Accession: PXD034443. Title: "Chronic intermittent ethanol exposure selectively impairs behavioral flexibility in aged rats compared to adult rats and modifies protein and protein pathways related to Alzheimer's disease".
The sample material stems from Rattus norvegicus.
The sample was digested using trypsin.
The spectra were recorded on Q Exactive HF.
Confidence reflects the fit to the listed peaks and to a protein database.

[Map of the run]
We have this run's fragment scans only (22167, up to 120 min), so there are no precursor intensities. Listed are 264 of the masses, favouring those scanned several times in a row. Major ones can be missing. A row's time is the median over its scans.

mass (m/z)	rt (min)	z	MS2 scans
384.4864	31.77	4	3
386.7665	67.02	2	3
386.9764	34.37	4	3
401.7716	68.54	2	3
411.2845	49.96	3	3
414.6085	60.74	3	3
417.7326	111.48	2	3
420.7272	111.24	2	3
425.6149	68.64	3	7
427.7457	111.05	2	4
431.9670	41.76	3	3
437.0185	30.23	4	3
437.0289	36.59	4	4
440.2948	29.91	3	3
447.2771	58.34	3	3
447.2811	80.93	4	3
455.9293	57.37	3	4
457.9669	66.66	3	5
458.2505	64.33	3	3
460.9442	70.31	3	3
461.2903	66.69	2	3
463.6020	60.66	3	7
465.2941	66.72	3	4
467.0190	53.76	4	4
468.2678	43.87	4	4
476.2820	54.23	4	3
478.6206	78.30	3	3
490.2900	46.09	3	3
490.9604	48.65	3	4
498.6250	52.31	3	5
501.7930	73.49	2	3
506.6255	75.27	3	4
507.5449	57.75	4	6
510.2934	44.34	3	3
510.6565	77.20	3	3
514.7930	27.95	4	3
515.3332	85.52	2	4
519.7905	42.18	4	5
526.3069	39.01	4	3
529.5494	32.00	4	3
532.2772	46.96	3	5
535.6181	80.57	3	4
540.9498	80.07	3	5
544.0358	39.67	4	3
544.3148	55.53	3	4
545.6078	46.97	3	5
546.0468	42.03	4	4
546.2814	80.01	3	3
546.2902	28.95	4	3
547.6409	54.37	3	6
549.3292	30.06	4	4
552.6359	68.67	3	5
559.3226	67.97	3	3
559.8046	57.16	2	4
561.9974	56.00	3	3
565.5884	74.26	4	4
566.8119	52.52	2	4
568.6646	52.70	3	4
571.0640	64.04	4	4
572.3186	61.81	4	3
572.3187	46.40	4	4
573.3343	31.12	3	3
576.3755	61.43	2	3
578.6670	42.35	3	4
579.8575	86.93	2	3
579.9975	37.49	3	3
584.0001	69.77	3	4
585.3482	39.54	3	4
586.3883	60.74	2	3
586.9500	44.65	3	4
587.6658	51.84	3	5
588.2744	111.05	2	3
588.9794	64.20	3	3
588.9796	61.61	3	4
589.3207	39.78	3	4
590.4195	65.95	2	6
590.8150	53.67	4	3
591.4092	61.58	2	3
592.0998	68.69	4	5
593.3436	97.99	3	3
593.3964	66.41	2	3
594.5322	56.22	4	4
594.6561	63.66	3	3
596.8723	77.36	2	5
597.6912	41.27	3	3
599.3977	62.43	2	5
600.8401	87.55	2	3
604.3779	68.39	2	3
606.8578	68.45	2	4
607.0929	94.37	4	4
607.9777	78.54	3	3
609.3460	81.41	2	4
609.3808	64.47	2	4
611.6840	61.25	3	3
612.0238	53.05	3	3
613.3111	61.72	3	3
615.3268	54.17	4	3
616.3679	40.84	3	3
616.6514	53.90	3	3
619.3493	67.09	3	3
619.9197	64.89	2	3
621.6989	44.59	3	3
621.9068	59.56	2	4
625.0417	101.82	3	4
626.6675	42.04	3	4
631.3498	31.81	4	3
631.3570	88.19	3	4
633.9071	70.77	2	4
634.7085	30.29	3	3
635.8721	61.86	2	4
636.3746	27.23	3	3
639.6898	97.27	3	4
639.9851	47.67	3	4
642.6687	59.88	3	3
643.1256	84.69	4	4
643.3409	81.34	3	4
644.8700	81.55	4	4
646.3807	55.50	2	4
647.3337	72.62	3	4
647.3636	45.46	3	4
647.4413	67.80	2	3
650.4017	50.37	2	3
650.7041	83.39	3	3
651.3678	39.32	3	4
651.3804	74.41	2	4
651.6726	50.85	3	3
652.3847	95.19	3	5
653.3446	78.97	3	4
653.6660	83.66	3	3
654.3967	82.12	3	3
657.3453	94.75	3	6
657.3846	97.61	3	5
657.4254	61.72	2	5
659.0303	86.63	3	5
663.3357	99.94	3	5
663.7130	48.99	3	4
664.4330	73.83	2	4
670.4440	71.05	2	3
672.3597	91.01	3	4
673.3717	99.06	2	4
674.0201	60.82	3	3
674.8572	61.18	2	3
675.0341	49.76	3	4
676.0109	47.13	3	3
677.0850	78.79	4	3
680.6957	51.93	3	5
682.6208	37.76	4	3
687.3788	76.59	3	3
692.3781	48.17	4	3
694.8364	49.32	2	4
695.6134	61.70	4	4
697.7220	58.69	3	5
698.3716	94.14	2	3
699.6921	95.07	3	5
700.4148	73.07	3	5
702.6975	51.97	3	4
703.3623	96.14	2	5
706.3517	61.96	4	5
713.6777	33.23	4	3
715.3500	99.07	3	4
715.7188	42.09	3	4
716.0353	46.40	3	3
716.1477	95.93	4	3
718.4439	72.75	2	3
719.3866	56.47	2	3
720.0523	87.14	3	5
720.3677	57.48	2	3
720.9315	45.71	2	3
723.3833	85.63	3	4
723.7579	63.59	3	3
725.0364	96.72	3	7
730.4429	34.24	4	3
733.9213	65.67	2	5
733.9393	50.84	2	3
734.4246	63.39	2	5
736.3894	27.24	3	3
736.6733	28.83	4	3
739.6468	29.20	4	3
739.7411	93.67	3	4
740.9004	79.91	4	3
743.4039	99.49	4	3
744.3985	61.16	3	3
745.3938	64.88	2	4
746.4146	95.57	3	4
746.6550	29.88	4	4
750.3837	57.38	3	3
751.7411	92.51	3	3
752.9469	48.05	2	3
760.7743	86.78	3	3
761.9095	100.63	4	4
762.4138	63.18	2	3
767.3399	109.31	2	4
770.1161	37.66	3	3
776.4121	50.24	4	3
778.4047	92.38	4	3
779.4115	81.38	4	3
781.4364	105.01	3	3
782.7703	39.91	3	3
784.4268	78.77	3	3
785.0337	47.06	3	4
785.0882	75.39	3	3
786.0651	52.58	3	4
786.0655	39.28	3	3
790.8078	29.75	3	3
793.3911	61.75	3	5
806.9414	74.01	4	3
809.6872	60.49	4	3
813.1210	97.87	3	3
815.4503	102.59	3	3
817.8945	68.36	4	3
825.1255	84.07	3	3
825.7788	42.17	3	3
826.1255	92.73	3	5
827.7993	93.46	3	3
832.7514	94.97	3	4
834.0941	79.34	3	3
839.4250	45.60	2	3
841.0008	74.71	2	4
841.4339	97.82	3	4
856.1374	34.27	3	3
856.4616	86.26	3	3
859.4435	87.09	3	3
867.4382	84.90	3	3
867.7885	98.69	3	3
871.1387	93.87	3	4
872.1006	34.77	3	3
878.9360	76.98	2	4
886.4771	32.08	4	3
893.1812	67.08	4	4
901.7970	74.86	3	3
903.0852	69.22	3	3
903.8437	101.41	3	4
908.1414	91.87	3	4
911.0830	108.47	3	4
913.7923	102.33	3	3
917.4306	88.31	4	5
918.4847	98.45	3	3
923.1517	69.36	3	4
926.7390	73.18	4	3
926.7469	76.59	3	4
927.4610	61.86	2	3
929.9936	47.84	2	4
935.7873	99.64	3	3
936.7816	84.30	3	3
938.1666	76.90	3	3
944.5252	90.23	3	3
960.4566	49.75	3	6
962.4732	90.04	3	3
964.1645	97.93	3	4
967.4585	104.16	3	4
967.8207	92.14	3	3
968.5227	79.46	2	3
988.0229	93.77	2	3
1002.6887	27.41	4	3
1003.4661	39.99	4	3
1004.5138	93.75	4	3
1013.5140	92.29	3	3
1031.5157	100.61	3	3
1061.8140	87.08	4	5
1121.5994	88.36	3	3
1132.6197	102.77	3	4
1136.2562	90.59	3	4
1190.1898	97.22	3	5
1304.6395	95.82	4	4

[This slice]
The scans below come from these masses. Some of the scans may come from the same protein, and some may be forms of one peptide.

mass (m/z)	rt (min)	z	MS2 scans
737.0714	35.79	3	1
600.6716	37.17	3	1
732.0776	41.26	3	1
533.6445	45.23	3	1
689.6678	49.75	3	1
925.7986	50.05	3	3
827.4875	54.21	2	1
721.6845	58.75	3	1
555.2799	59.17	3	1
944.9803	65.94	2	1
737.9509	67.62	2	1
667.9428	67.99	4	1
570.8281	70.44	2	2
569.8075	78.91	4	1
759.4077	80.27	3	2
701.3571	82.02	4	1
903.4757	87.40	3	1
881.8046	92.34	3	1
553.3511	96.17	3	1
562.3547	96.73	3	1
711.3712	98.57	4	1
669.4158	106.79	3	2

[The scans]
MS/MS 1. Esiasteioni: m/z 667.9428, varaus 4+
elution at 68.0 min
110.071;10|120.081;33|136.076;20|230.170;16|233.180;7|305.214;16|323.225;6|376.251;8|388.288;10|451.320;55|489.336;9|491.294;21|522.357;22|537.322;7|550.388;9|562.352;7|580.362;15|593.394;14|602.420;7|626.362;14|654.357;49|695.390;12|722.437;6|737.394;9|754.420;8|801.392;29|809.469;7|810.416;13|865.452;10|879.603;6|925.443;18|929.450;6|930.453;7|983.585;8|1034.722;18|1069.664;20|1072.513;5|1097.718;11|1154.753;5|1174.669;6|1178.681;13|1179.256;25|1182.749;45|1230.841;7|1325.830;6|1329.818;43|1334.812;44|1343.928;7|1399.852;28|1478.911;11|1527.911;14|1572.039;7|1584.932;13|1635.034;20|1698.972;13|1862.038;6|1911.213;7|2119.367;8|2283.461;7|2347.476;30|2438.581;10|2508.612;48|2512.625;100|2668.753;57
Fragment ions:
y1 +K(+304.21): 451.320
y2 +V: 550.388
y4 +K(+304.21)D: 1097.718
y6 +ID: 1325.830
y9 +PVI: 1635.034
b1 +(+304.21)-A: 376.251
b2 +I: 489.336
b3 +I: 602.420
b4 +K(+304.21): 1034.722
b6 +PV: 1230.841
b7 +I: 1343.928
b9 +ID: 1572.039
b11 +K(+304.21)D: 2119.367
prec: 2668.753
tag ion: 305.214
Plausible peptides:
1. (+304.21)-AIIK(+304.21)PVIIDK(+304.21)DVK(+304.21), 99%

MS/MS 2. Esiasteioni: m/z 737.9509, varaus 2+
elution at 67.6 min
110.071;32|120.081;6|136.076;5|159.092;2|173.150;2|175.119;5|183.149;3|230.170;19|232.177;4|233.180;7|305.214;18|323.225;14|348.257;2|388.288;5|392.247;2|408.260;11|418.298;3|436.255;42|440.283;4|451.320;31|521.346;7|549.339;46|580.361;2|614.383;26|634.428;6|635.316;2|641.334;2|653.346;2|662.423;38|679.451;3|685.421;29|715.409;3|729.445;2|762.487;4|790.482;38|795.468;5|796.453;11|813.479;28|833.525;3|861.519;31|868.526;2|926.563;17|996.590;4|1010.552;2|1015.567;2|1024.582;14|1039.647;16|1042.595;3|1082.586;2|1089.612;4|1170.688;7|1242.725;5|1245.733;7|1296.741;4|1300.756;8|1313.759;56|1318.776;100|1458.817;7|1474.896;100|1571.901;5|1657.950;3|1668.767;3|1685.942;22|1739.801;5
Fragment ions:
y1 +K(+304.21): 451.320
y2 +Y: 614.383
y3 +A: 685.421
y4 +Q: 813.479
y5 +I: 926.563
y6 +L: 1039.647
b1 +(+304.21)-M: 436.255
b2 +L: 549.339
b3 +I: 662.423
b4 +Q: 790.482
b5 +A: 861.519
b6 +Y: 1024.582
y4-H2O: 795.468
y4-NH3: 796.453
a1: 408.260
a2: 521.346
a3: 634.428
a4: 762.487
a5: 833.525
a6: 996.590
prec-NH3++: 729.445
prec: 1474.896
imm Y: 136.076
tag ion: 305.214
Plausible peptides:
1. (+304.21)-MLIQAYK(+304.21), 99%

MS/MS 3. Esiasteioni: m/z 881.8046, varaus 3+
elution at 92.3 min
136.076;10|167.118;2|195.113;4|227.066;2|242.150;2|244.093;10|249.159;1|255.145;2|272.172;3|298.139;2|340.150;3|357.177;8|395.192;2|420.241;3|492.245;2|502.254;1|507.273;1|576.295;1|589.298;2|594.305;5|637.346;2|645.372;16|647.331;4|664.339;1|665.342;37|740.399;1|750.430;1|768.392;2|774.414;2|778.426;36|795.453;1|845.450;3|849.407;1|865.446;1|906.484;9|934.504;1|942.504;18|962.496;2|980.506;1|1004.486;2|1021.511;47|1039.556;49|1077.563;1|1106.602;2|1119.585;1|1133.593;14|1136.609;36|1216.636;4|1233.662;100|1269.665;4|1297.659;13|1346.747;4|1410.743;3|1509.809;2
Fragment ions:
y2 +PR: 272.172
y5 +PYI: 645.372
y6 +E: 774.414
y7 +A: 845.450
y8 +P: 942.504
y9 +P: 1039.556
y10 +P: 1136.609
y11 +P: 1233.662
y12 +I: 1346.747
y13 +Y: 1509.809
b1 +(+304.21)-D: 420.241
b2 +S: 507.273
b3 +S: 594.305
b4 +A: 665.342
b5 +L: 778.426
b6 +Q: 906.484
b7 +D: 1021.511
b9 +LY: 1297.659
b10 +I: 1410.743
y2-NH3: 255.145
y10-NH3: 1119.585
y11-NH3: 1216.636
b3-H2O: 576.295
b4-H2O: 647.331
b7-NH3: 1004.486
a4: 637.346
a5: 750.430
a9: 1269.665
internal-PP-CO: 167.118
internal-PP: 195.113
internal-LQ: 242.150
internal-QD: 244.093
internal-PAE: 298.139
internal-LQD: 357.177
internal-PPAE: 395.192
internal-PPPAE: 492.245
internal-PPPPAE: 589.298
imm Y: 136.076
Plausible peptides:
1. (+304.21)-DSSALQDLYIPPPPAEPYIPR, 99%

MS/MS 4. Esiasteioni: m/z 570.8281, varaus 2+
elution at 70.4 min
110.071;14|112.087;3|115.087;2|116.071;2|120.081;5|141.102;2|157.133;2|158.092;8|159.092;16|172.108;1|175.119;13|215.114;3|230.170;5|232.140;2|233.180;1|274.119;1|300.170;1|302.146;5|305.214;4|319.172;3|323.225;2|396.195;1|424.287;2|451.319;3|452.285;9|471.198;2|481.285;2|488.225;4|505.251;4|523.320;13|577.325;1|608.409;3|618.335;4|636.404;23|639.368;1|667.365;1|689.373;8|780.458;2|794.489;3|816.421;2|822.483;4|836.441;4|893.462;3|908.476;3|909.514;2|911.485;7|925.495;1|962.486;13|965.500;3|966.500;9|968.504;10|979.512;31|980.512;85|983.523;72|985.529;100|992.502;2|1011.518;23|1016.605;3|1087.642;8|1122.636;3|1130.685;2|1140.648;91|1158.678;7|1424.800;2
Fragment ions:
y1 +R: 175.119
y2 +G: 232.140
y3 +S: 319.172
y4 +W: 505.251
y5 +L: 618.335
y6 +A: 689.373
b1 +(+304.21)-F: 452.285
b2 +A: 523.320
b3 +L: 636.404
b4 +W: 822.483
b5 +S: 909.514
y1-NH3: 158.092
y2-NH3: 215.114
y3-NH3: 302.146
y4-NH3: 488.225
a1: 424.287
a3: 608.409
a4: 794.489
prec: 1140.648
imm R-NH3: 112.087
imm F: 120.081
imm W: 159.092
tag ion: 305.214
Plausible peptides:
1. (+304.21)-FALWSGR, 99%

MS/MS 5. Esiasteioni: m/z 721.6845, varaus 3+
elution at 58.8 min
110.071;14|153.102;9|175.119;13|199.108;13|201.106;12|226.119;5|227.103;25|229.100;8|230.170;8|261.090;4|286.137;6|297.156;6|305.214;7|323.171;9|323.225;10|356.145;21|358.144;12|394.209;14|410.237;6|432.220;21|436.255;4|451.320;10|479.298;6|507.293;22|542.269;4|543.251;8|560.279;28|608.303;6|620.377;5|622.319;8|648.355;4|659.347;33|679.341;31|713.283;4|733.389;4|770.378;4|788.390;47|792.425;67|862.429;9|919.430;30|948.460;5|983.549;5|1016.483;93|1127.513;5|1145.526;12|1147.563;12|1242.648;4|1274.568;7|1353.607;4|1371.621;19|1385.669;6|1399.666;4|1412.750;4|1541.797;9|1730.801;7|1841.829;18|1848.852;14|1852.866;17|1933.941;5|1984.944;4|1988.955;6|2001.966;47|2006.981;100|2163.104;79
Fragment ions:
y1 +R: 175.119
y4 +GAE: 432.220
y5 +Q: 560.279
y6 +V: 659.347
y7 +E: 788.390
y8 +M: 919.430
y9 +P: 1016.483
y10 +E: 1145.526
y11 +E: 1274.568
y12 +P: 1371.621
b3 +IGD: 286.137
b6 +PPQ: 608.303
b7 +A: 679.341
b8 +L: 792.425
b11 +PEE: 1147.563
y5-H2O: 542.269
y5-NH3: 543.251
y7-H2O: 770.378
y10-H2O: 1127.513
y12-H2O: 1353.607
b2-H2O: 153.102
internal-PE-CO: 199.108
internal-PM-CO: 201.106
internal-PQ: 226.119
internal-PE: 227.103
internal-PM: 229.100
internal-ME: 261.090
internal-PQA: 297.156
internal-PPQ: 323.171
internal-PEE: 356.145
internal-EPM: 358.144
internal-PPQA: 394.209
internal-PQAL: 410.237
internal-PPQAL: 507.293
internal-PEEPME: 713.283
Plausible peptides:
1. IGDPPQALPEEPMEVQGAER, 99%

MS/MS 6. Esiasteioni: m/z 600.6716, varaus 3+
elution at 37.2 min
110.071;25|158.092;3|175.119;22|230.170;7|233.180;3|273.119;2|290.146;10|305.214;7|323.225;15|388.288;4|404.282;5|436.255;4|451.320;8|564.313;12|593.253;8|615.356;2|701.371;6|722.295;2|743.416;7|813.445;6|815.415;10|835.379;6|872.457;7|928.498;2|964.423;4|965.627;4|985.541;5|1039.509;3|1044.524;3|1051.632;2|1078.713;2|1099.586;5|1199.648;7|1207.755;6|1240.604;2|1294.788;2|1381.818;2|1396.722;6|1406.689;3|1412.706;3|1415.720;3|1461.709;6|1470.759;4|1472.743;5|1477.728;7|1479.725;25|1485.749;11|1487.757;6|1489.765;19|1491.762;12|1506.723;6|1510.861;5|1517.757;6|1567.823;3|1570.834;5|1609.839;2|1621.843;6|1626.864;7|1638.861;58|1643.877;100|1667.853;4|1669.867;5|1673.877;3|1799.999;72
Fragment ions:
y1 +R: 175.119
y2 +D: 290.146
y5 +SSE: 593.253
y6 +E: 722.295
y7 +L: 835.379
y8 +E: 964.423
y9 +K(+304.21): 1396.722
b1 +(+304.21)-V: 404.282
b3 +K(+304.21)E: 965.627
b4 +L: 1078.713
b5 +E: 1207.755
b6 +S: 1294.788
b7 +S: 1381.818
b8 +E: 1510.861
b9++ +D: 813.445
y1-NH3: 158.092
y2-NH3: 273.119
prec: 1799.999
tag ion: 305.214
Plausible peptides:
1. (+304.21)-VK(+304.21)ELESSEDR, 99%

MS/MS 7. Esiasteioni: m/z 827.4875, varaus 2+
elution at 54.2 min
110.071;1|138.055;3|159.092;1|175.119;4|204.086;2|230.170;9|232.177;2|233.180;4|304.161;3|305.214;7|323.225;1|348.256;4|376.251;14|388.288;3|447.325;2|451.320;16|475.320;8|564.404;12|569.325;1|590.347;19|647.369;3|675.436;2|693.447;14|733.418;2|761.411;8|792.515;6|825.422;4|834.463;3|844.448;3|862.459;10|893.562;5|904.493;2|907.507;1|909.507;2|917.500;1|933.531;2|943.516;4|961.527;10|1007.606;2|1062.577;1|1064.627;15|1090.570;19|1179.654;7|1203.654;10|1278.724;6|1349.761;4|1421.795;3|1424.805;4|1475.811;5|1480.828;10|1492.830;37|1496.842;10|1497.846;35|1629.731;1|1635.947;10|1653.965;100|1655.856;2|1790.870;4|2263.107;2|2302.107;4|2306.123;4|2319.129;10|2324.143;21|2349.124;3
Fragment ions:
y1 +K(+304.21): 451.320
y2 +L: 564.404
y3 +E: 693.447
y4 +V: 792.515
y5 +T: 893.562
y6 +N: 1007.606
y7 +G: 1064.627
y8 +D: 1179.654
y9 +V: 1278.724
b1 +(+304.21)-A: 376.251
b2 +V: 475.320
b3 +D: 590.347
b4 +G: 647.369
b5 +N: 761.411
b6 +T: 862.459
b7 +V: 961.527
b8 +E: 1090.570
b9 +L: 1203.654
y3-H2O: 675.436
b6-H2O: 844.448
b7-H2O: 943.516
a1: 348.256
a2: 447.325
a5: 733.418
a6: 834.463
a7: 933.531
a8: 1062.577
prec: 1653.965
tag ion: 305.214
Plausible peptides:
1. (+304.21)-AVDGNTVELK(+304.21), 99%

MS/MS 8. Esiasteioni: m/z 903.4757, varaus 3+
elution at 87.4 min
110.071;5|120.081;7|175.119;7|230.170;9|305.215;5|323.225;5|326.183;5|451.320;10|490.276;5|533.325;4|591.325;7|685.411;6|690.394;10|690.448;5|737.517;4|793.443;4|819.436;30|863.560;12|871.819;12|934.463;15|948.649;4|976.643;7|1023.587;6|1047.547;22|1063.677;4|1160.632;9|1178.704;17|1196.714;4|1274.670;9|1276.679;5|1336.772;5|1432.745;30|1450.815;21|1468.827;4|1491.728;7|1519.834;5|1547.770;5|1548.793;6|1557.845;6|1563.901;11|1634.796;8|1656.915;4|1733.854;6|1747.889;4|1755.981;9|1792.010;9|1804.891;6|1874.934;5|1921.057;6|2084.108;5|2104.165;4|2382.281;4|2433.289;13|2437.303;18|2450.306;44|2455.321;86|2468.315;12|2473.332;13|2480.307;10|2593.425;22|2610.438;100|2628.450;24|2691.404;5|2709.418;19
Fragment ions:
y1 +R: 175.119
y4 +FPA: 490.276
y5 +T: 591.325
y6 +V: 690.394
y7 +E: 819.436
y8 +D: 934.463
y9 +L: 1047.547
y10 +I: 1160.632
y11 +N: 1274.670
y13 +GT: 1432.745
y14 +D: 1547.770
y15 +S: 1634.796
y16 +I: 1747.889
b1 +(+304.21)-K(+304.21): 737.517
b6: 1276.679
b9 +GTN: 1548.793
y3-NH3: 326.183
b3-H3PO4: 863.560
b4-H3PO4: 976.643
b5-H3PO4: 1063.677
b6-H3PO4: 1178.704
b8-H3PO4: 1336.772
b9-H3PO4: 1450.815
b10-H3PO4: 1563.901
b12-H3PO4: 1792.010
b13-H3PO4: 1921.057
imm F: 120.081
tag ion: 305.215
Plausible peptides:
1. (+304.21)-K(+304.21)GS(+79.97)ISDGTNILDEVTFPAR, 98%

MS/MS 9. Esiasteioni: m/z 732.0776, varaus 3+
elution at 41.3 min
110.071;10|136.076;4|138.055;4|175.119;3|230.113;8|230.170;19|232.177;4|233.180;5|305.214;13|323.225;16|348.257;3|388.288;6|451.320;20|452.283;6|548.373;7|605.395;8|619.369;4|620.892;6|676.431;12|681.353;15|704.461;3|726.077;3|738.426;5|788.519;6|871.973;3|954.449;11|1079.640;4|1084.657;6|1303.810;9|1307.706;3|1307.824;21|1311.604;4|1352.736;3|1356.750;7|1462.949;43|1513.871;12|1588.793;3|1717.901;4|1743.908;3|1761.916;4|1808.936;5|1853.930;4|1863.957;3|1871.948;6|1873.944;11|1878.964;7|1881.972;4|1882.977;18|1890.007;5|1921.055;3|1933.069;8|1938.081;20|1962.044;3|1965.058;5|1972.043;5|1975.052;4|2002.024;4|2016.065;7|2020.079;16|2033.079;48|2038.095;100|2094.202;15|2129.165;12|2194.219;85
Fragment ions:
y1 +K(+304.21): 451.320
y4++ +EK(+100.02)K(+304.21): 620.892
y7 +GTD: 1513.871
y9++ +ND: 871.973
b1 +(+304.21)-F: 452.283
b3 +ND: 681.353
b6 +GTD: 954.449
b8 +EK(+100.02): 1311.604
b9 +K(+304.21): 1743.908
prec-H2O+++: 726.077
prec: 2194.219
tag ion: 305.214
Plausible peptides:
1. (+304.21)-FNDGTDEK(+100.02)K(+304.21)K(+304.21), 40%

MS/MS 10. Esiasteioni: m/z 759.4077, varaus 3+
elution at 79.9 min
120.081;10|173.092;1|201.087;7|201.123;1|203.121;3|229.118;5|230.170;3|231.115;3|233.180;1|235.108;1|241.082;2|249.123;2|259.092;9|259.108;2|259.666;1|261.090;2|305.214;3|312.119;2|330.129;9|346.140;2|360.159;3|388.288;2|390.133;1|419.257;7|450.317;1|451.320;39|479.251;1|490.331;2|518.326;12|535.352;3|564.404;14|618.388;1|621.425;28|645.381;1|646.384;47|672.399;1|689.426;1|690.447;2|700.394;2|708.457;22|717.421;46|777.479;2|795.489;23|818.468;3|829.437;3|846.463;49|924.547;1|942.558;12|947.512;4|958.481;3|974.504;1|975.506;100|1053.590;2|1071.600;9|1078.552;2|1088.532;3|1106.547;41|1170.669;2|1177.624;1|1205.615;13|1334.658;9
Fragment ions:
y1 +K(+304.21): 451.320
y2 +L: 564.404
y3 +G: 621.425
y4 +S: 708.457
y5 +S: 795.489
y6 +F: 942.558
y7 +E: 1071.600
y8 +V: 1170.669
b1 +(+304.21)-N: 419.257
b2 +V: 518.326
b3 +Q: 646.384
b4 +A: 717.421
b5 +E: 846.463
b6 +E: 975.506
b7 +M: 1106.547
b8 +V: 1205.615
b9 +E: 1334.658
y4-H2O: 690.447
y5-H2O: 777.479
y6-H2O: 924.547
y7-H2O: 1053.590
b4-NH3: 700.394
b5-NH3: 829.437
b6-NH3: 958.481
b7-H2O: 1088.532
a2: 490.331
a3: 618.388
a4: 689.426
a5: 818.468
a6: 947.512
a7: 1078.552
a8: 1177.624
internal-AE-CO: 173.092
internal-AE: 201.087
internal-VE-CO: 201.123
internal-MV-CO: 203.121
internal-VE: 229.118
internal-MV: 231.115
internal-FS: 235.108
internal-EE-H2O: 241.082
internal-EE: 259.092
internal-EM: 261.090
internal-AEE-H2O: 312.119
internal-AEE: 330.129
internal-EMV: 360.159
internal-EEM: 390.133
imm F: 120.081
tag ion: 305.214
Plausible peptides:
1. (+304.21)-NVQAEEMVEFSSGLK(+304.21), 99%

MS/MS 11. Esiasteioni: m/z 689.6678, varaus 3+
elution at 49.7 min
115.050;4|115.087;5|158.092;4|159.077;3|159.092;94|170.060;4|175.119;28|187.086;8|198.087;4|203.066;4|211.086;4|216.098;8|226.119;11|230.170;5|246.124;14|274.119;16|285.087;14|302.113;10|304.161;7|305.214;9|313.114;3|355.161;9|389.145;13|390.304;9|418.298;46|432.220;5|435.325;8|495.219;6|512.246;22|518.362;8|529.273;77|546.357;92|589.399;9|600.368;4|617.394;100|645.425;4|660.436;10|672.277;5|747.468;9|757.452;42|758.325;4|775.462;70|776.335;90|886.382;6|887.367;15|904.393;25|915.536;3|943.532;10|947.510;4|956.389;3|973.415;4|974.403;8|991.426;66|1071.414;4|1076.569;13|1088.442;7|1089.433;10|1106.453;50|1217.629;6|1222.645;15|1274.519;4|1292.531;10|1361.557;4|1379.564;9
Fragment ions:
y1 +R: 175.119
y2 +E: 304.161
y3 +Q: 432.220
y4 +P: 529.273
y6 +SC(+57.02): 776.335
y7 +Q: 904.393
y8 +S: 991.426
y9 +D: 1106.453
y10 +W: 1292.531
y11 +S: 1379.564
b1 +(+304.21)-L: 418.298
b2 +Q: 546.357
b3 +A: 617.394
b5 +AS: 775.462
b7 +WD: 1076.569
y1-NH3: 158.092
y4-NH3: 512.246
y5-NH3: 672.277
y6-H2O: 758.325
y7-H2O: 886.382
y7-NH3: 887.367
y8-H2O: 973.415
y8-NH3: 974.403
y9-H2O: 1088.442
y9-NH3: 1089.433
y10-H2O: 1274.519
y11-H2O: 1361.557
b3-NH3: 600.368
b5-H2O: 757.452
b6-H2O: 943.532
a1: 390.304
a2: 518.362
a3: 589.399
a5: 747.468
internal-AS: 159.077
internal-SQ-H2O: 198.087
internal-DS: 203.066
internal-SQ: 216.098
internal-PQ: 226.119
internal-SW-CO: 246.124
internal-SW: 274.119
internal-WD: 302.113
internal-PQE: 355.161
internal-SWD: 389.145
imm W: 159.092
tag ion: 305.214
Plausible peptides:
1. (+304.21)-LQAASWDSQSC(+57.02)PQER, 99%

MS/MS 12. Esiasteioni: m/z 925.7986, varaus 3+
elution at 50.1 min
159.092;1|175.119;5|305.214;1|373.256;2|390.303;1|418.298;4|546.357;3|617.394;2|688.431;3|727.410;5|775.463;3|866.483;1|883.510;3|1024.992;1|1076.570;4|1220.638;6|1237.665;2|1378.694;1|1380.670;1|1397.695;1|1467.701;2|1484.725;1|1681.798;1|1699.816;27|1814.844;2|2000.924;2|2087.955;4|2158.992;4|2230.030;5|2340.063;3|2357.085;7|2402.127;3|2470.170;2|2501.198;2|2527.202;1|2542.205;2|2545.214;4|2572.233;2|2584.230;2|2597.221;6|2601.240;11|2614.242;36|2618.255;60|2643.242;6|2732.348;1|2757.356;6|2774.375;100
Against scan 11, this peptide measures about 708.39 Da heavier. Recurring here: that scan's b1, b2, b3, b5, b7 and y1. Moved by the same mass: scan 11's y4 to 1237.665 (y11 here), y6 to 1484.725 (y13 here), y8 to 1699.816 (y15 here), y9 to 1814.844 (y16 here), y10 to 2000.924 (y17 here).
Fragment ions:
y1 +R: 175.119
y3 +VV: 373.256
y7: 727.410
y8 +R: 883.510
y11 +PQE: 1237.665
y12 +C(+57.02): 1397.695
y13 +S: 1484.725
y15 +SQ: 1699.816
y16 +D: 1814.844
y17 +W: 2000.924
y18 +S: 2087.955
y19 +A: 2158.992
y20 +A: 2230.030
b1 +(+304.21)-L: 418.298
b2 +Q: 546.357
b3 +A: 617.394
b4 +A: 688.431
b5 +S: 775.463
b7 +WD: 1076.570
b10 +SQS: 1378.694
b15++: 1024.992
y8-NH3: 866.483
y11-NH3: 1220.638
y12-NH3: 1380.670
y13-NH3: 1467.701
y15-H2O: 1681.798
y21-H2O: 2340.063
b21-NH3: 2584.230
a1: 390.303
imm W: 159.092
tag ion: 305.214
Plausible peptides:
1. (+304.21)-LQAASWDSQSC(+57.02)PQERPAGEVVR, 99%

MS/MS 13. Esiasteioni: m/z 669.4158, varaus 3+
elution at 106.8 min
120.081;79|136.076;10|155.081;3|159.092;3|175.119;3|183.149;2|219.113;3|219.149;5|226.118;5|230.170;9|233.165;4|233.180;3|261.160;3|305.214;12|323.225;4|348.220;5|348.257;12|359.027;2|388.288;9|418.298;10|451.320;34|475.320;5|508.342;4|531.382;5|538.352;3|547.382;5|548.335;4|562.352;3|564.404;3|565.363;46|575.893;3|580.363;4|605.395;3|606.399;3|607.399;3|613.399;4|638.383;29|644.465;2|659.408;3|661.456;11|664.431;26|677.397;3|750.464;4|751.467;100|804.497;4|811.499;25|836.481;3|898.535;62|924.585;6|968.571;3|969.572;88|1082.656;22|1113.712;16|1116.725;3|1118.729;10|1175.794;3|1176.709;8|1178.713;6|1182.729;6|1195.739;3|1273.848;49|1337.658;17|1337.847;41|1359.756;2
Fragment ions:
y1 +K(+304.21): 451.320
y2 +N: 565.363
y3 +V: 664.431
y4 +F: 811.499
y5 +L: 924.585
b1 +(+304.21)-I: 418.298
b2 +G: 475.320
b3 +Y: 638.383
b4 +I: 751.467
b5 +F: 898.535
b6 +A: 969.572
b7 +L: 1082.656
b8 +L: 1195.739
y2-NH3: 548.335
internal-FA: 219.113
internal-IF-CO: 233.165
internal-IF: 261.160
imm F: 120.081
imm Y: 136.076
tag ion: 305.214
Plausible peptides:
1. (+304.21)-IGYIFALLFVNK(+304.21), 99%

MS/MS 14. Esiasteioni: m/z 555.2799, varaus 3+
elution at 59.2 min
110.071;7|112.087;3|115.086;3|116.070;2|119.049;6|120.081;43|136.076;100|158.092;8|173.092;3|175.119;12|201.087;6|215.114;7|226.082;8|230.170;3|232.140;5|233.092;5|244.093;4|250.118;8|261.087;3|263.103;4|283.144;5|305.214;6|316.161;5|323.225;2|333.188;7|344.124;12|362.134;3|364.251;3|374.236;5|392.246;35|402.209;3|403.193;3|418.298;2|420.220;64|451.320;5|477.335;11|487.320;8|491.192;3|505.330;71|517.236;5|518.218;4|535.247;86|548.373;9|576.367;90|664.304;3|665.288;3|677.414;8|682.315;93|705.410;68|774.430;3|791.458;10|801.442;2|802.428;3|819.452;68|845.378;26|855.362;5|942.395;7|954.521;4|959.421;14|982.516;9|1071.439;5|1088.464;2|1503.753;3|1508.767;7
Fragment ions:
y1 +R: 175.119
y2 +G: 232.140
y3 +T: 333.188
y4 +S: 420.220
y5 +D: 535.247
y6 +F: 682.315
y7 +Y: 845.378
y8 +N: 959.421
y9 +E: 1088.464
b1 +(+304.21)-S: 392.246
b2 +L: 505.330
b3 +A: 576.367
b4 +E: 705.410
b5 +N: 819.452
b6 +Y: 982.516
y1-NH3: 158.092
y2-NH3: 215.114
y3-NH3: 316.161
y4-H2O: 402.209
y4-NH3: 403.193
y5-H2O: 517.236
y5-NH3: 518.218
y6-H2O: 664.304
y6-NH3: 665.288
y8-NH3: 942.395
y9-NH3: 1071.439
b2-H2O: 487.320
b5-H2O: 801.442
b5-NH3: 802.428
a1: 364.251
a2: 477.335
a3: 548.373
a4: 677.414
a5: 791.458
a6: 954.521
internal-AE-CO: 173.092
internal-AE: 201.087
internal-EN-H2O: 226.082
internal-EN: 244.093
internal-FD: 263.103
imm R-NH3: 112.087
imm F: 120.081
imm Y: 136.076
tag ion: 305.214
Plausible peptides:
1. (+304.21)-SLAENYFDSTGR, 99%

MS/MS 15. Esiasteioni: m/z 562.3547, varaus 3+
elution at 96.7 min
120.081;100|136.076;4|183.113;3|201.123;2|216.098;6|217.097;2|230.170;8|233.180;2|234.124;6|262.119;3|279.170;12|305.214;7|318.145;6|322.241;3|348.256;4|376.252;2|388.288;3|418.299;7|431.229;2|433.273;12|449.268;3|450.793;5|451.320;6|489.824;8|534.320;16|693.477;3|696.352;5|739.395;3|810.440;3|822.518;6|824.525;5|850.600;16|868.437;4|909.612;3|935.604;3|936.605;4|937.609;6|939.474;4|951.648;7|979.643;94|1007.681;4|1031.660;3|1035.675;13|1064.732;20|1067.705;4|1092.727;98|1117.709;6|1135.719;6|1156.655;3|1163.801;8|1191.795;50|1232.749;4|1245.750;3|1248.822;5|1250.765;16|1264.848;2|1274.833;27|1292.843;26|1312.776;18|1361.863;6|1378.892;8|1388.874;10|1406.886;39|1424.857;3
Fragment ions:
y2 +FL: 279.170
b1 +(+304.21)-L: 418.299
b2 +K(+304.21): 850.600
b3 +E: 979.643
b4 +I: 1092.727
b5 +V: 1191.795
b6 +T: 1292.843
b7 +N: 1406.886
b6-H2O: 1274.833
b7-H2O: 1388.874
a3: 951.648
a4: 1064.732
a5: 1163.801
a6: 1264.848
a7: 1378.892
internal-VT-H2O: 183.113
internal-VT: 201.123
internal-TN: 216.098
internal-NF-CO: 234.124
internal-NF: 262.119
imm F: 120.081
tag ion: 305.214
Plausible peptides:
1. (+304.21)-LK(+304.21)EIVTNFL, 99%

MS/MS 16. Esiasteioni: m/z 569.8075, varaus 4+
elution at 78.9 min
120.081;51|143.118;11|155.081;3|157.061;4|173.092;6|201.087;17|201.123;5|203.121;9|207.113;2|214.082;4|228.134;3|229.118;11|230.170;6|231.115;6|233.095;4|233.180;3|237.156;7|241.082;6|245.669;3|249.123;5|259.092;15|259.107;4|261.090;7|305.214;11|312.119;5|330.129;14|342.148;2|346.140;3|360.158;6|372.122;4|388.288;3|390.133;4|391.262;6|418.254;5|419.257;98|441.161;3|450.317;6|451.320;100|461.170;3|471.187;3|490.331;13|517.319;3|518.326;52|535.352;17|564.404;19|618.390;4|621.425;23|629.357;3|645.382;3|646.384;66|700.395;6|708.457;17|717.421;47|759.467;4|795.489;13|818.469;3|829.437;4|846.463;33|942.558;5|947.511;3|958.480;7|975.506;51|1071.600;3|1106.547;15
Same neutral mass as scan 10, at another charge. Shared peaks include that scan's b7, y1, y2, y3, y4, y5, y6 and y7.
Fragment ions:
y1 +K(+304.21): 451.320
y2 +L: 564.404
y3 +G: 621.425
y4 +S: 708.457
y5 +S: 795.489
y6 +F: 942.558
y7 +E: 1071.600
b1 +(+304.21)-N: 419.257
b2 +V: 518.326
b3 +Q: 646.384
b4 +A: 717.421
b5 +E: 846.463
b6 +E: 975.506
b7 +M: 1106.547
b3-NH3: 629.357
b4-NH3: 700.395
b5-NH3: 829.437
b6-NH3: 958.480
a1: 391.262
a2: 490.331
a3: 618.390
a5: 818.469
a6: 947.511
internal-AE-CO: 173.092
internal-AE: 201.087
internal-VE-CO: 201.123
internal-MV-CO: 203.121
internal-VQ: 228.134
internal-VE: 229.118
internal-MV: 231.115
internal-EM-CO: 233.095
internal-EE-H2O: 241.082
internal-EE: 259.092
internal-EM: 261.090
internal-AEE-H2O: 312.119
internal-AEE: 330.129
internal-EMV-H2O: 342.148
internal-EMV: 360.158
internal-EEM-H2O: 372.122
internal-EEM: 390.133
internal-AEEM: 461.170
imm F: 120.081
tag ion: 305.214
Plausible peptides:
1. (+304.21)-NVQAEEMVEFSSGLK(+304.21), 99%

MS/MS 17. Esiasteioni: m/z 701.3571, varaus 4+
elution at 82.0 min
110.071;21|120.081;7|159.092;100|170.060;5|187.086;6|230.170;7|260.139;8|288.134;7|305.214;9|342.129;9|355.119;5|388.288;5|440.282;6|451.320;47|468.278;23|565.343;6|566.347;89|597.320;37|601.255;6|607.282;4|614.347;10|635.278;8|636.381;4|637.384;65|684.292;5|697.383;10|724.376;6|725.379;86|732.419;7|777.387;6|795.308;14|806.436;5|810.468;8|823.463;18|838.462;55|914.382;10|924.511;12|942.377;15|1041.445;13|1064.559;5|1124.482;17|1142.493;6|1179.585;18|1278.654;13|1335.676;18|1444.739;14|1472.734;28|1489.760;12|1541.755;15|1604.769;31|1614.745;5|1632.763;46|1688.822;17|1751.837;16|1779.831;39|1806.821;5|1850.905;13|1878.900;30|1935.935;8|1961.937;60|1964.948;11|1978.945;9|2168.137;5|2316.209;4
Fragment ions:
y1 +K(+304.21): 451.320
y2 +D: 566.347
y3 +A: 637.384
y4 +W: 823.463
y5 +T: 924.511
y14: 1964.948
b1 +(+304.21)-Y: 468.278
b2 +E: 597.320
b3 +Q: 725.379
b4 +L: 838.462
b6 +PE: 1064.559
b7 +D: 1179.585
b8 +V: 1278.654
b9 +G: 1335.676
b10 +H: 1472.734
b11 +C(+57.02): 1632.763
b12 +F: 1779.831
b13 +V: 1878.900
y4-NH3: 806.436
b11-H2O: 1614.745
b14-H2O: 1961.937
a1: 440.282
a3: 697.383
a4: 810.468
a10: 1444.739
a11: 1604.769
a12: 1751.837
a13: 1850.905
internal-TW-CO: 260.139
internal-TW: 288.134
internal-PED: 342.129
internal-GHC(+57.02): 355.119
internal-PEDVGH: 635.278
imm H: 110.071
imm F: 120.081
imm W: 159.092
tag ion: 305.214
Plausible peptides:
1. (+304.21)-YEQLPEDVGHC(+57.02)FVTWADK(+304.21), 99%

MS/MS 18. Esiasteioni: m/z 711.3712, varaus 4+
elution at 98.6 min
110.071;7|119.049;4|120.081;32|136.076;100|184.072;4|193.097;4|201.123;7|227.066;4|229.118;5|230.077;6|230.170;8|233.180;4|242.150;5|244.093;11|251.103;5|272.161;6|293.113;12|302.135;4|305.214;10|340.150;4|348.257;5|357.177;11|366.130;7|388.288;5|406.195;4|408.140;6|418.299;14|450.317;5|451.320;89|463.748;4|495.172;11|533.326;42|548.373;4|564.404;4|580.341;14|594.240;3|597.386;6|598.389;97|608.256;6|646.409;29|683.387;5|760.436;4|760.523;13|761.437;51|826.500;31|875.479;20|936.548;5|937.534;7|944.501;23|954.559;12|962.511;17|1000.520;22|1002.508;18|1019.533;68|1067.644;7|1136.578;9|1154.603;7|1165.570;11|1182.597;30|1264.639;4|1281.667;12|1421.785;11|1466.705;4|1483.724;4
Fragment ions:
y1 +K(+304.21): 451.320
y2 +F: 598.389
y4 +DL: 826.500
y5 +Q: 954.559
y6 +L: 1067.644
b1 +(+304.21)-I: 418.299
b2 +D: 533.326
b3 +I: 646.409
b4 +D: 761.437
b5 +N: 875.479
b6 +S: 962.511
b7 +G: 1019.533
b8 +Y: 1182.597
b9 +V: 1281.667
b11 +SD: 1483.724
y5-H2O: 936.548
y5-NH3: 937.534
b6-H2O: 944.501
b7-NH3: 1002.508
b8-NH3: 1165.570
b9-NH3: 1264.639
b11-NH3: 1466.705
a8: 1154.603
internal-DI-CO: 201.123
internal-DI: 229.118
internal-DN: 230.077
internal-LQ: 242.150
internal-QD: 244.093
internal-YE: 293.113
internal-VSD: 302.135
internal-LQD: 357.177
internal-SDY: 366.130
internal-YEL: 406.195
internal-DYE: 408.140
internal-SDYE: 495.172
imm F: 120.081
imm Y: 136.076
tag ion: 305.214
Plausible peptides:
1. (+304.21)-IDIDNSGYVSDYELQDLFK(+304.21), 99%

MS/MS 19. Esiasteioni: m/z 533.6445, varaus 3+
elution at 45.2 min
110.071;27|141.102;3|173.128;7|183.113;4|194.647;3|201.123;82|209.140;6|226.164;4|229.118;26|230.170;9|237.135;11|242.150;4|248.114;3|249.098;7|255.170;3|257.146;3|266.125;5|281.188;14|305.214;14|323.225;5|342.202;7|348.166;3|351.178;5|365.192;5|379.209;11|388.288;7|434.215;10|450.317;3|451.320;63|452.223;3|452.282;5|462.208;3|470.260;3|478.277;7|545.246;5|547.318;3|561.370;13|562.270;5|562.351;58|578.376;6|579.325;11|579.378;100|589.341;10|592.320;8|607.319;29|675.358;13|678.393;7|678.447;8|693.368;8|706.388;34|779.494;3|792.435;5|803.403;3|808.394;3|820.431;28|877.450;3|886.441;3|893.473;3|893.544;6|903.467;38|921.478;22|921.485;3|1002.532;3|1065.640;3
Fragment ions:
y1 +K(+304.21): 451.320
y1++: 226.164
y2 +Q: 579.378
y3 +V: 678.447
y4 +T: 779.494
y5 +N: 893.544
b2 +DL: 229.118
b3 +L: 342.202
b4 +Q: 470.260
b5 +H: 607.319
b6 +V: 706.388
b7 +N: 820.431
b8 +T: 921.478
y2-H2O: 561.370
y2-NH3: 562.351
b7-NH3: 803.403
b8-H2O: 903.467
b9-H2O: 1002.532
a2: 201.123
a5: 579.325
a6: 678.393
a7: 792.435
internal-HV-CO: 209.140
internal-HV: 237.135
internal-LQ: 242.150
internal-QH: 266.125
internal-HVN: 351.178
internal-QHV: 365.192
internal-LQH: 379.209
internal-HVNT: 452.223
internal-LQHV: 478.277
imm H: 110.071
tag ion: 305.214
Plausible peptides:
1. DLLQHVNTVQK(+304.21), 99%

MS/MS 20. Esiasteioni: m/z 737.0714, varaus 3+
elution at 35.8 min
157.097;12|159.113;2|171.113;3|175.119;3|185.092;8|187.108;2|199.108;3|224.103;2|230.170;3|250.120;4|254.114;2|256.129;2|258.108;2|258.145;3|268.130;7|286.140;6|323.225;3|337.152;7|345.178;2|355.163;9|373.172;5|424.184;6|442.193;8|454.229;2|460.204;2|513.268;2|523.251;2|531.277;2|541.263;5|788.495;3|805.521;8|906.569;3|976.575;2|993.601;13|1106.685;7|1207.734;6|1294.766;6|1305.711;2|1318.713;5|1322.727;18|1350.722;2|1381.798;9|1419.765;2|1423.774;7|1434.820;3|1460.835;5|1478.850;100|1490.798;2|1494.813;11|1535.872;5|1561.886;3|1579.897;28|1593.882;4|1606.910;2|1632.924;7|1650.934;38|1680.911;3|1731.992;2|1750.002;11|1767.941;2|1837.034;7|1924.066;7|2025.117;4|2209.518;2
Fragment ions:
y1 +R: 175.119
y4 +PTK(+304.21): 805.521
y5 +T: 906.569
y6 +S: 993.601
y7 +I: 1106.685
y8 +T: 1207.734
y9 +S: 1294.766
y10 +S: 1381.798
y11 +P: 1478.850
y12 +T: 1579.897
y13 +A: 1650.934
y14 +V: 1750.002
y15 +S: 1837.034
y16 +S: 1924.066
y17 +T: 2025.117
b2 +SP: 185.092
b3 +T: 286.140
b4 +S: 373.172
b5 +S: 460.204
y4-NH3: 788.495
y6-NH3: 976.575
y11-H2O: 1460.835
y12-H2O: 1561.886
y13-H2O: 1632.924
y14-H2O: 1731.992
b3-H2O: 268.130
b4-H2O: 355.163
b5-H2O: 442.193
b6-H2O: 541.263
a2: 157.097
a3: 258.145
a4: 345.178
internal-SV-CO: 159.113
internal-VA: 171.113
internal-SV: 187.108
internal-PT: 199.108
Plausible peptides:
1. SPTSSVATPSSTISTPTK(+304.21)R, 99%

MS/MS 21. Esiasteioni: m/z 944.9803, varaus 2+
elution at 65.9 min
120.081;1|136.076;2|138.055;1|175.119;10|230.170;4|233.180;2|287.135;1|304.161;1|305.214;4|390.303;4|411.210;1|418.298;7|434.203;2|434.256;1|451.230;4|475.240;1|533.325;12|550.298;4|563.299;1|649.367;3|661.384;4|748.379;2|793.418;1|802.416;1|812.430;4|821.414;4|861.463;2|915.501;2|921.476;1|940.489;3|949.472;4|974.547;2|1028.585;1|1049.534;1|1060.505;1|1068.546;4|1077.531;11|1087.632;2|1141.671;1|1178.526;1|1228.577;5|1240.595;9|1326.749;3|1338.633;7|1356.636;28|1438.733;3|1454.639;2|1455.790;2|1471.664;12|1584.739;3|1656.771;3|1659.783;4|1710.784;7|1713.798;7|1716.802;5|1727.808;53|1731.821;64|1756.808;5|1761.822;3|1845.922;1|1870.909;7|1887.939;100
Fragment ions:
y1 +R: 175.119
y2 +E: 304.161
y3 +F: 451.230
y4 +V: 550.298
y5 +V: 649.367
y6 +Y: 812.430
y7 +Q: 940.489
y8 +Q: 1068.546
y9 +C(+57.02): 1228.577
y10 +Q: 1356.636
y11 +D: 1471.664
b1 +(+304.21)-L: 418.298
b2 +D: 533.325
b3 +Q: 661.384
b4 +C(+57.02): 821.414
b5 +Q: 949.472
b6 +Q: 1077.531
b7 +Y: 1240.595
b9 +VV: 1438.733
y2-NH3: 287.135
y3-NH3: 434.203
y10-H2O: 1338.633
y11-NH3: 1454.639
b6-NH3: 1060.505
a1: 390.303
a4: 793.418
a5: 921.476
a6: 1049.534
imm F: 120.081
imm Y: 136.076
tag ion: 305.214
Plausible peptides:
1. (+304.21)-LDQC(+57.02)QQYVVFER, 99%

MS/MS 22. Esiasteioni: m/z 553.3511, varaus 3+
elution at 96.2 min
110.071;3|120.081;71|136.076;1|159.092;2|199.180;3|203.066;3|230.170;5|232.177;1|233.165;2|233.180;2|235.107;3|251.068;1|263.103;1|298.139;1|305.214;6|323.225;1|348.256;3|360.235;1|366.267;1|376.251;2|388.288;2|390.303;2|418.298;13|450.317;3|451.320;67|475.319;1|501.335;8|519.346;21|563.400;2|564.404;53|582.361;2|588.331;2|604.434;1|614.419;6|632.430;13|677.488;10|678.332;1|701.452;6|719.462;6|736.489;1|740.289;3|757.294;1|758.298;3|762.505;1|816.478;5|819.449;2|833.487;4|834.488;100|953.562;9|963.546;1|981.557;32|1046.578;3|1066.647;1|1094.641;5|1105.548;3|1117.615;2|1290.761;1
Fragment ions:
y1 +K(+304.21): 451.320
y2 +I: 564.404
y3 +L: 677.488
b1 +(+304.21)-L: 418.298
b2 +T: 519.346
b3 +L: 632.430
b4 +S: 719.462
b5 +D: 834.488
b6 +F: 981.557
b7 +L: 1094.641
b2-H2O: 501.335
b3-H2O: 614.419
b4-H2O: 701.452
b5-H2O: 816.478
b6-H2O: 963.546
a1: 390.303
a3: 604.434
a6: 953.562
a7: 1066.647
internal-SD: 203.066
internal-DF-CO: 235.107
internal-DF: 263.103
imm F: 120.081
tag ion: 305.214
Plausible peptides:
1. (+304.21)-LTLSDFLIK(+304.21), 99%

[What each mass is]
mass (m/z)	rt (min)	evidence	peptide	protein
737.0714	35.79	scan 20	SPTSSVATPSSTISTPTK(+304.21)R	Cnksr2
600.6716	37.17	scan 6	(+304.21)-VK(+304.21)ELESSEDR	Luzp1
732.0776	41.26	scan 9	(+304.21)-FNDGTDEK(+100.02)K(+304.21)K(+304.21) (only a guess)	Atp5f1a, if the peptide is right
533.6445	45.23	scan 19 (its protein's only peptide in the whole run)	DLLQHVNTVQK(+304.21)	Mgll (rests on one peptide)
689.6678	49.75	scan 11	(+304.21)-LQAASWDSQSC(+57.02)PQER	Mlc1
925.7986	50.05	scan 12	(+304.21)-LQAASWDSQSC(+57.02)PQERPAGEVVR	Mlc1
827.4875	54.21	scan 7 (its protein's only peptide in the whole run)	(+304.21)-AVDGNTVELK(+304.21)	Hnrnpa0 (rests on one peptide)
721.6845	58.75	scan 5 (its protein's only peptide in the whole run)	IGDPPQALPEEPMEVQGAER	Bag6 (rests on one peptide)
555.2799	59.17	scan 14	(+304.21)-SLAENYFDSTGR	Lancl1
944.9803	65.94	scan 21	(+304.21)-LDQC(+57.02)QQYVVFER	Kalrn (or a close relative)
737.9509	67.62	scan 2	(+304.21)-MLIQAYK(+304.21)	Lancl1
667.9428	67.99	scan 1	(+304.21)-AIIK(+304.21)PVIIDK(+304.21)DVK(+304.21)	Luzp1
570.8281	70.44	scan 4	(+304.21)-FALWSGR	Kalrn
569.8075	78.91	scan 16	(+304.21)-NVQAEEMVEFSSGLK(+304.21)	Atp5f1a
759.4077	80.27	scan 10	(+304.21)-NVQAEEMVEFSSGLK(+304.21)	Atp5f1a
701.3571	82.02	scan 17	(+304.21)-YEQLPEDVGHC(+57.02)FVTWADK(+304.21)	Kalrn (or a close relative)
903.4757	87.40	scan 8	(+304.21)-K(+304.21)GS(+79.97)ISDGTNILDEVTFPAR	Mlc1
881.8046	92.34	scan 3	(+304.21)-DSSALQDLYIPPPPAEPYIPR	Cnksr2
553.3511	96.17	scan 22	(+304.21)-LTLSDFLIK(+304.21)	Kalrn
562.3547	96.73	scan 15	(+304.21)-LK(+304.21)EIVTNFL	Atp5f1a
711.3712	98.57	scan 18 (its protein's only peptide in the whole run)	(+304.21)-IDIDNSGYVSDYELQDLFK(+304.21)	Pls1 (rests on one peptide)
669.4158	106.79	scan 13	(+304.21)-IGYIFALLFVNK(+304.21)	Lancl1

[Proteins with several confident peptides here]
- Scans 1 and 6: 2 peptides of Leucine zipper protein 1 (Luzp1, Q9ESV1). These scans cover residues 162-171 and 755-767 of its 1051 residues.
- Scans 2, 13 and 14: 3 peptides of Glutathione S-transferase LANCL1 (Lancl1, Q9QX69). These scans cover residues 16-27, 156-167 and 285-291 of its 399 residues.
- Scans 3 and 20: 2 peptides of Connector enhancer of kinase suppressor of ras 2 (Cnksr2, Q9Z1T4). These scans cover residues 325-364 of its 1032 residues.
- Scans 4, 17, 21 and 22: 4 peptides of Kalirin (Kalrn, P97924). These scans cover residues 1099-1110, 1324-1341, 1517-1523 and 2022-2030 of its 2959 residues. 2 of the peptides could also come from a close relative.
- Scans 8, 11 and 12: 3 peptides of Megalencephalic leukoencephalopathy with subcortical cysts 1 homolog (Human) (Predicted) (Mlc1, A6K7I4). These scans cover residues 205-223 and 364-385 of its 406 residues.
- Scans 10, 15 and 16: 2 peptides of ATP synthase F(1) complex subunit alpha, mitochondrial (Atp5f1a, P15999). These scans cover residues 89-103 and 540-548 of its 553 residues. Scan 9 may belong here too.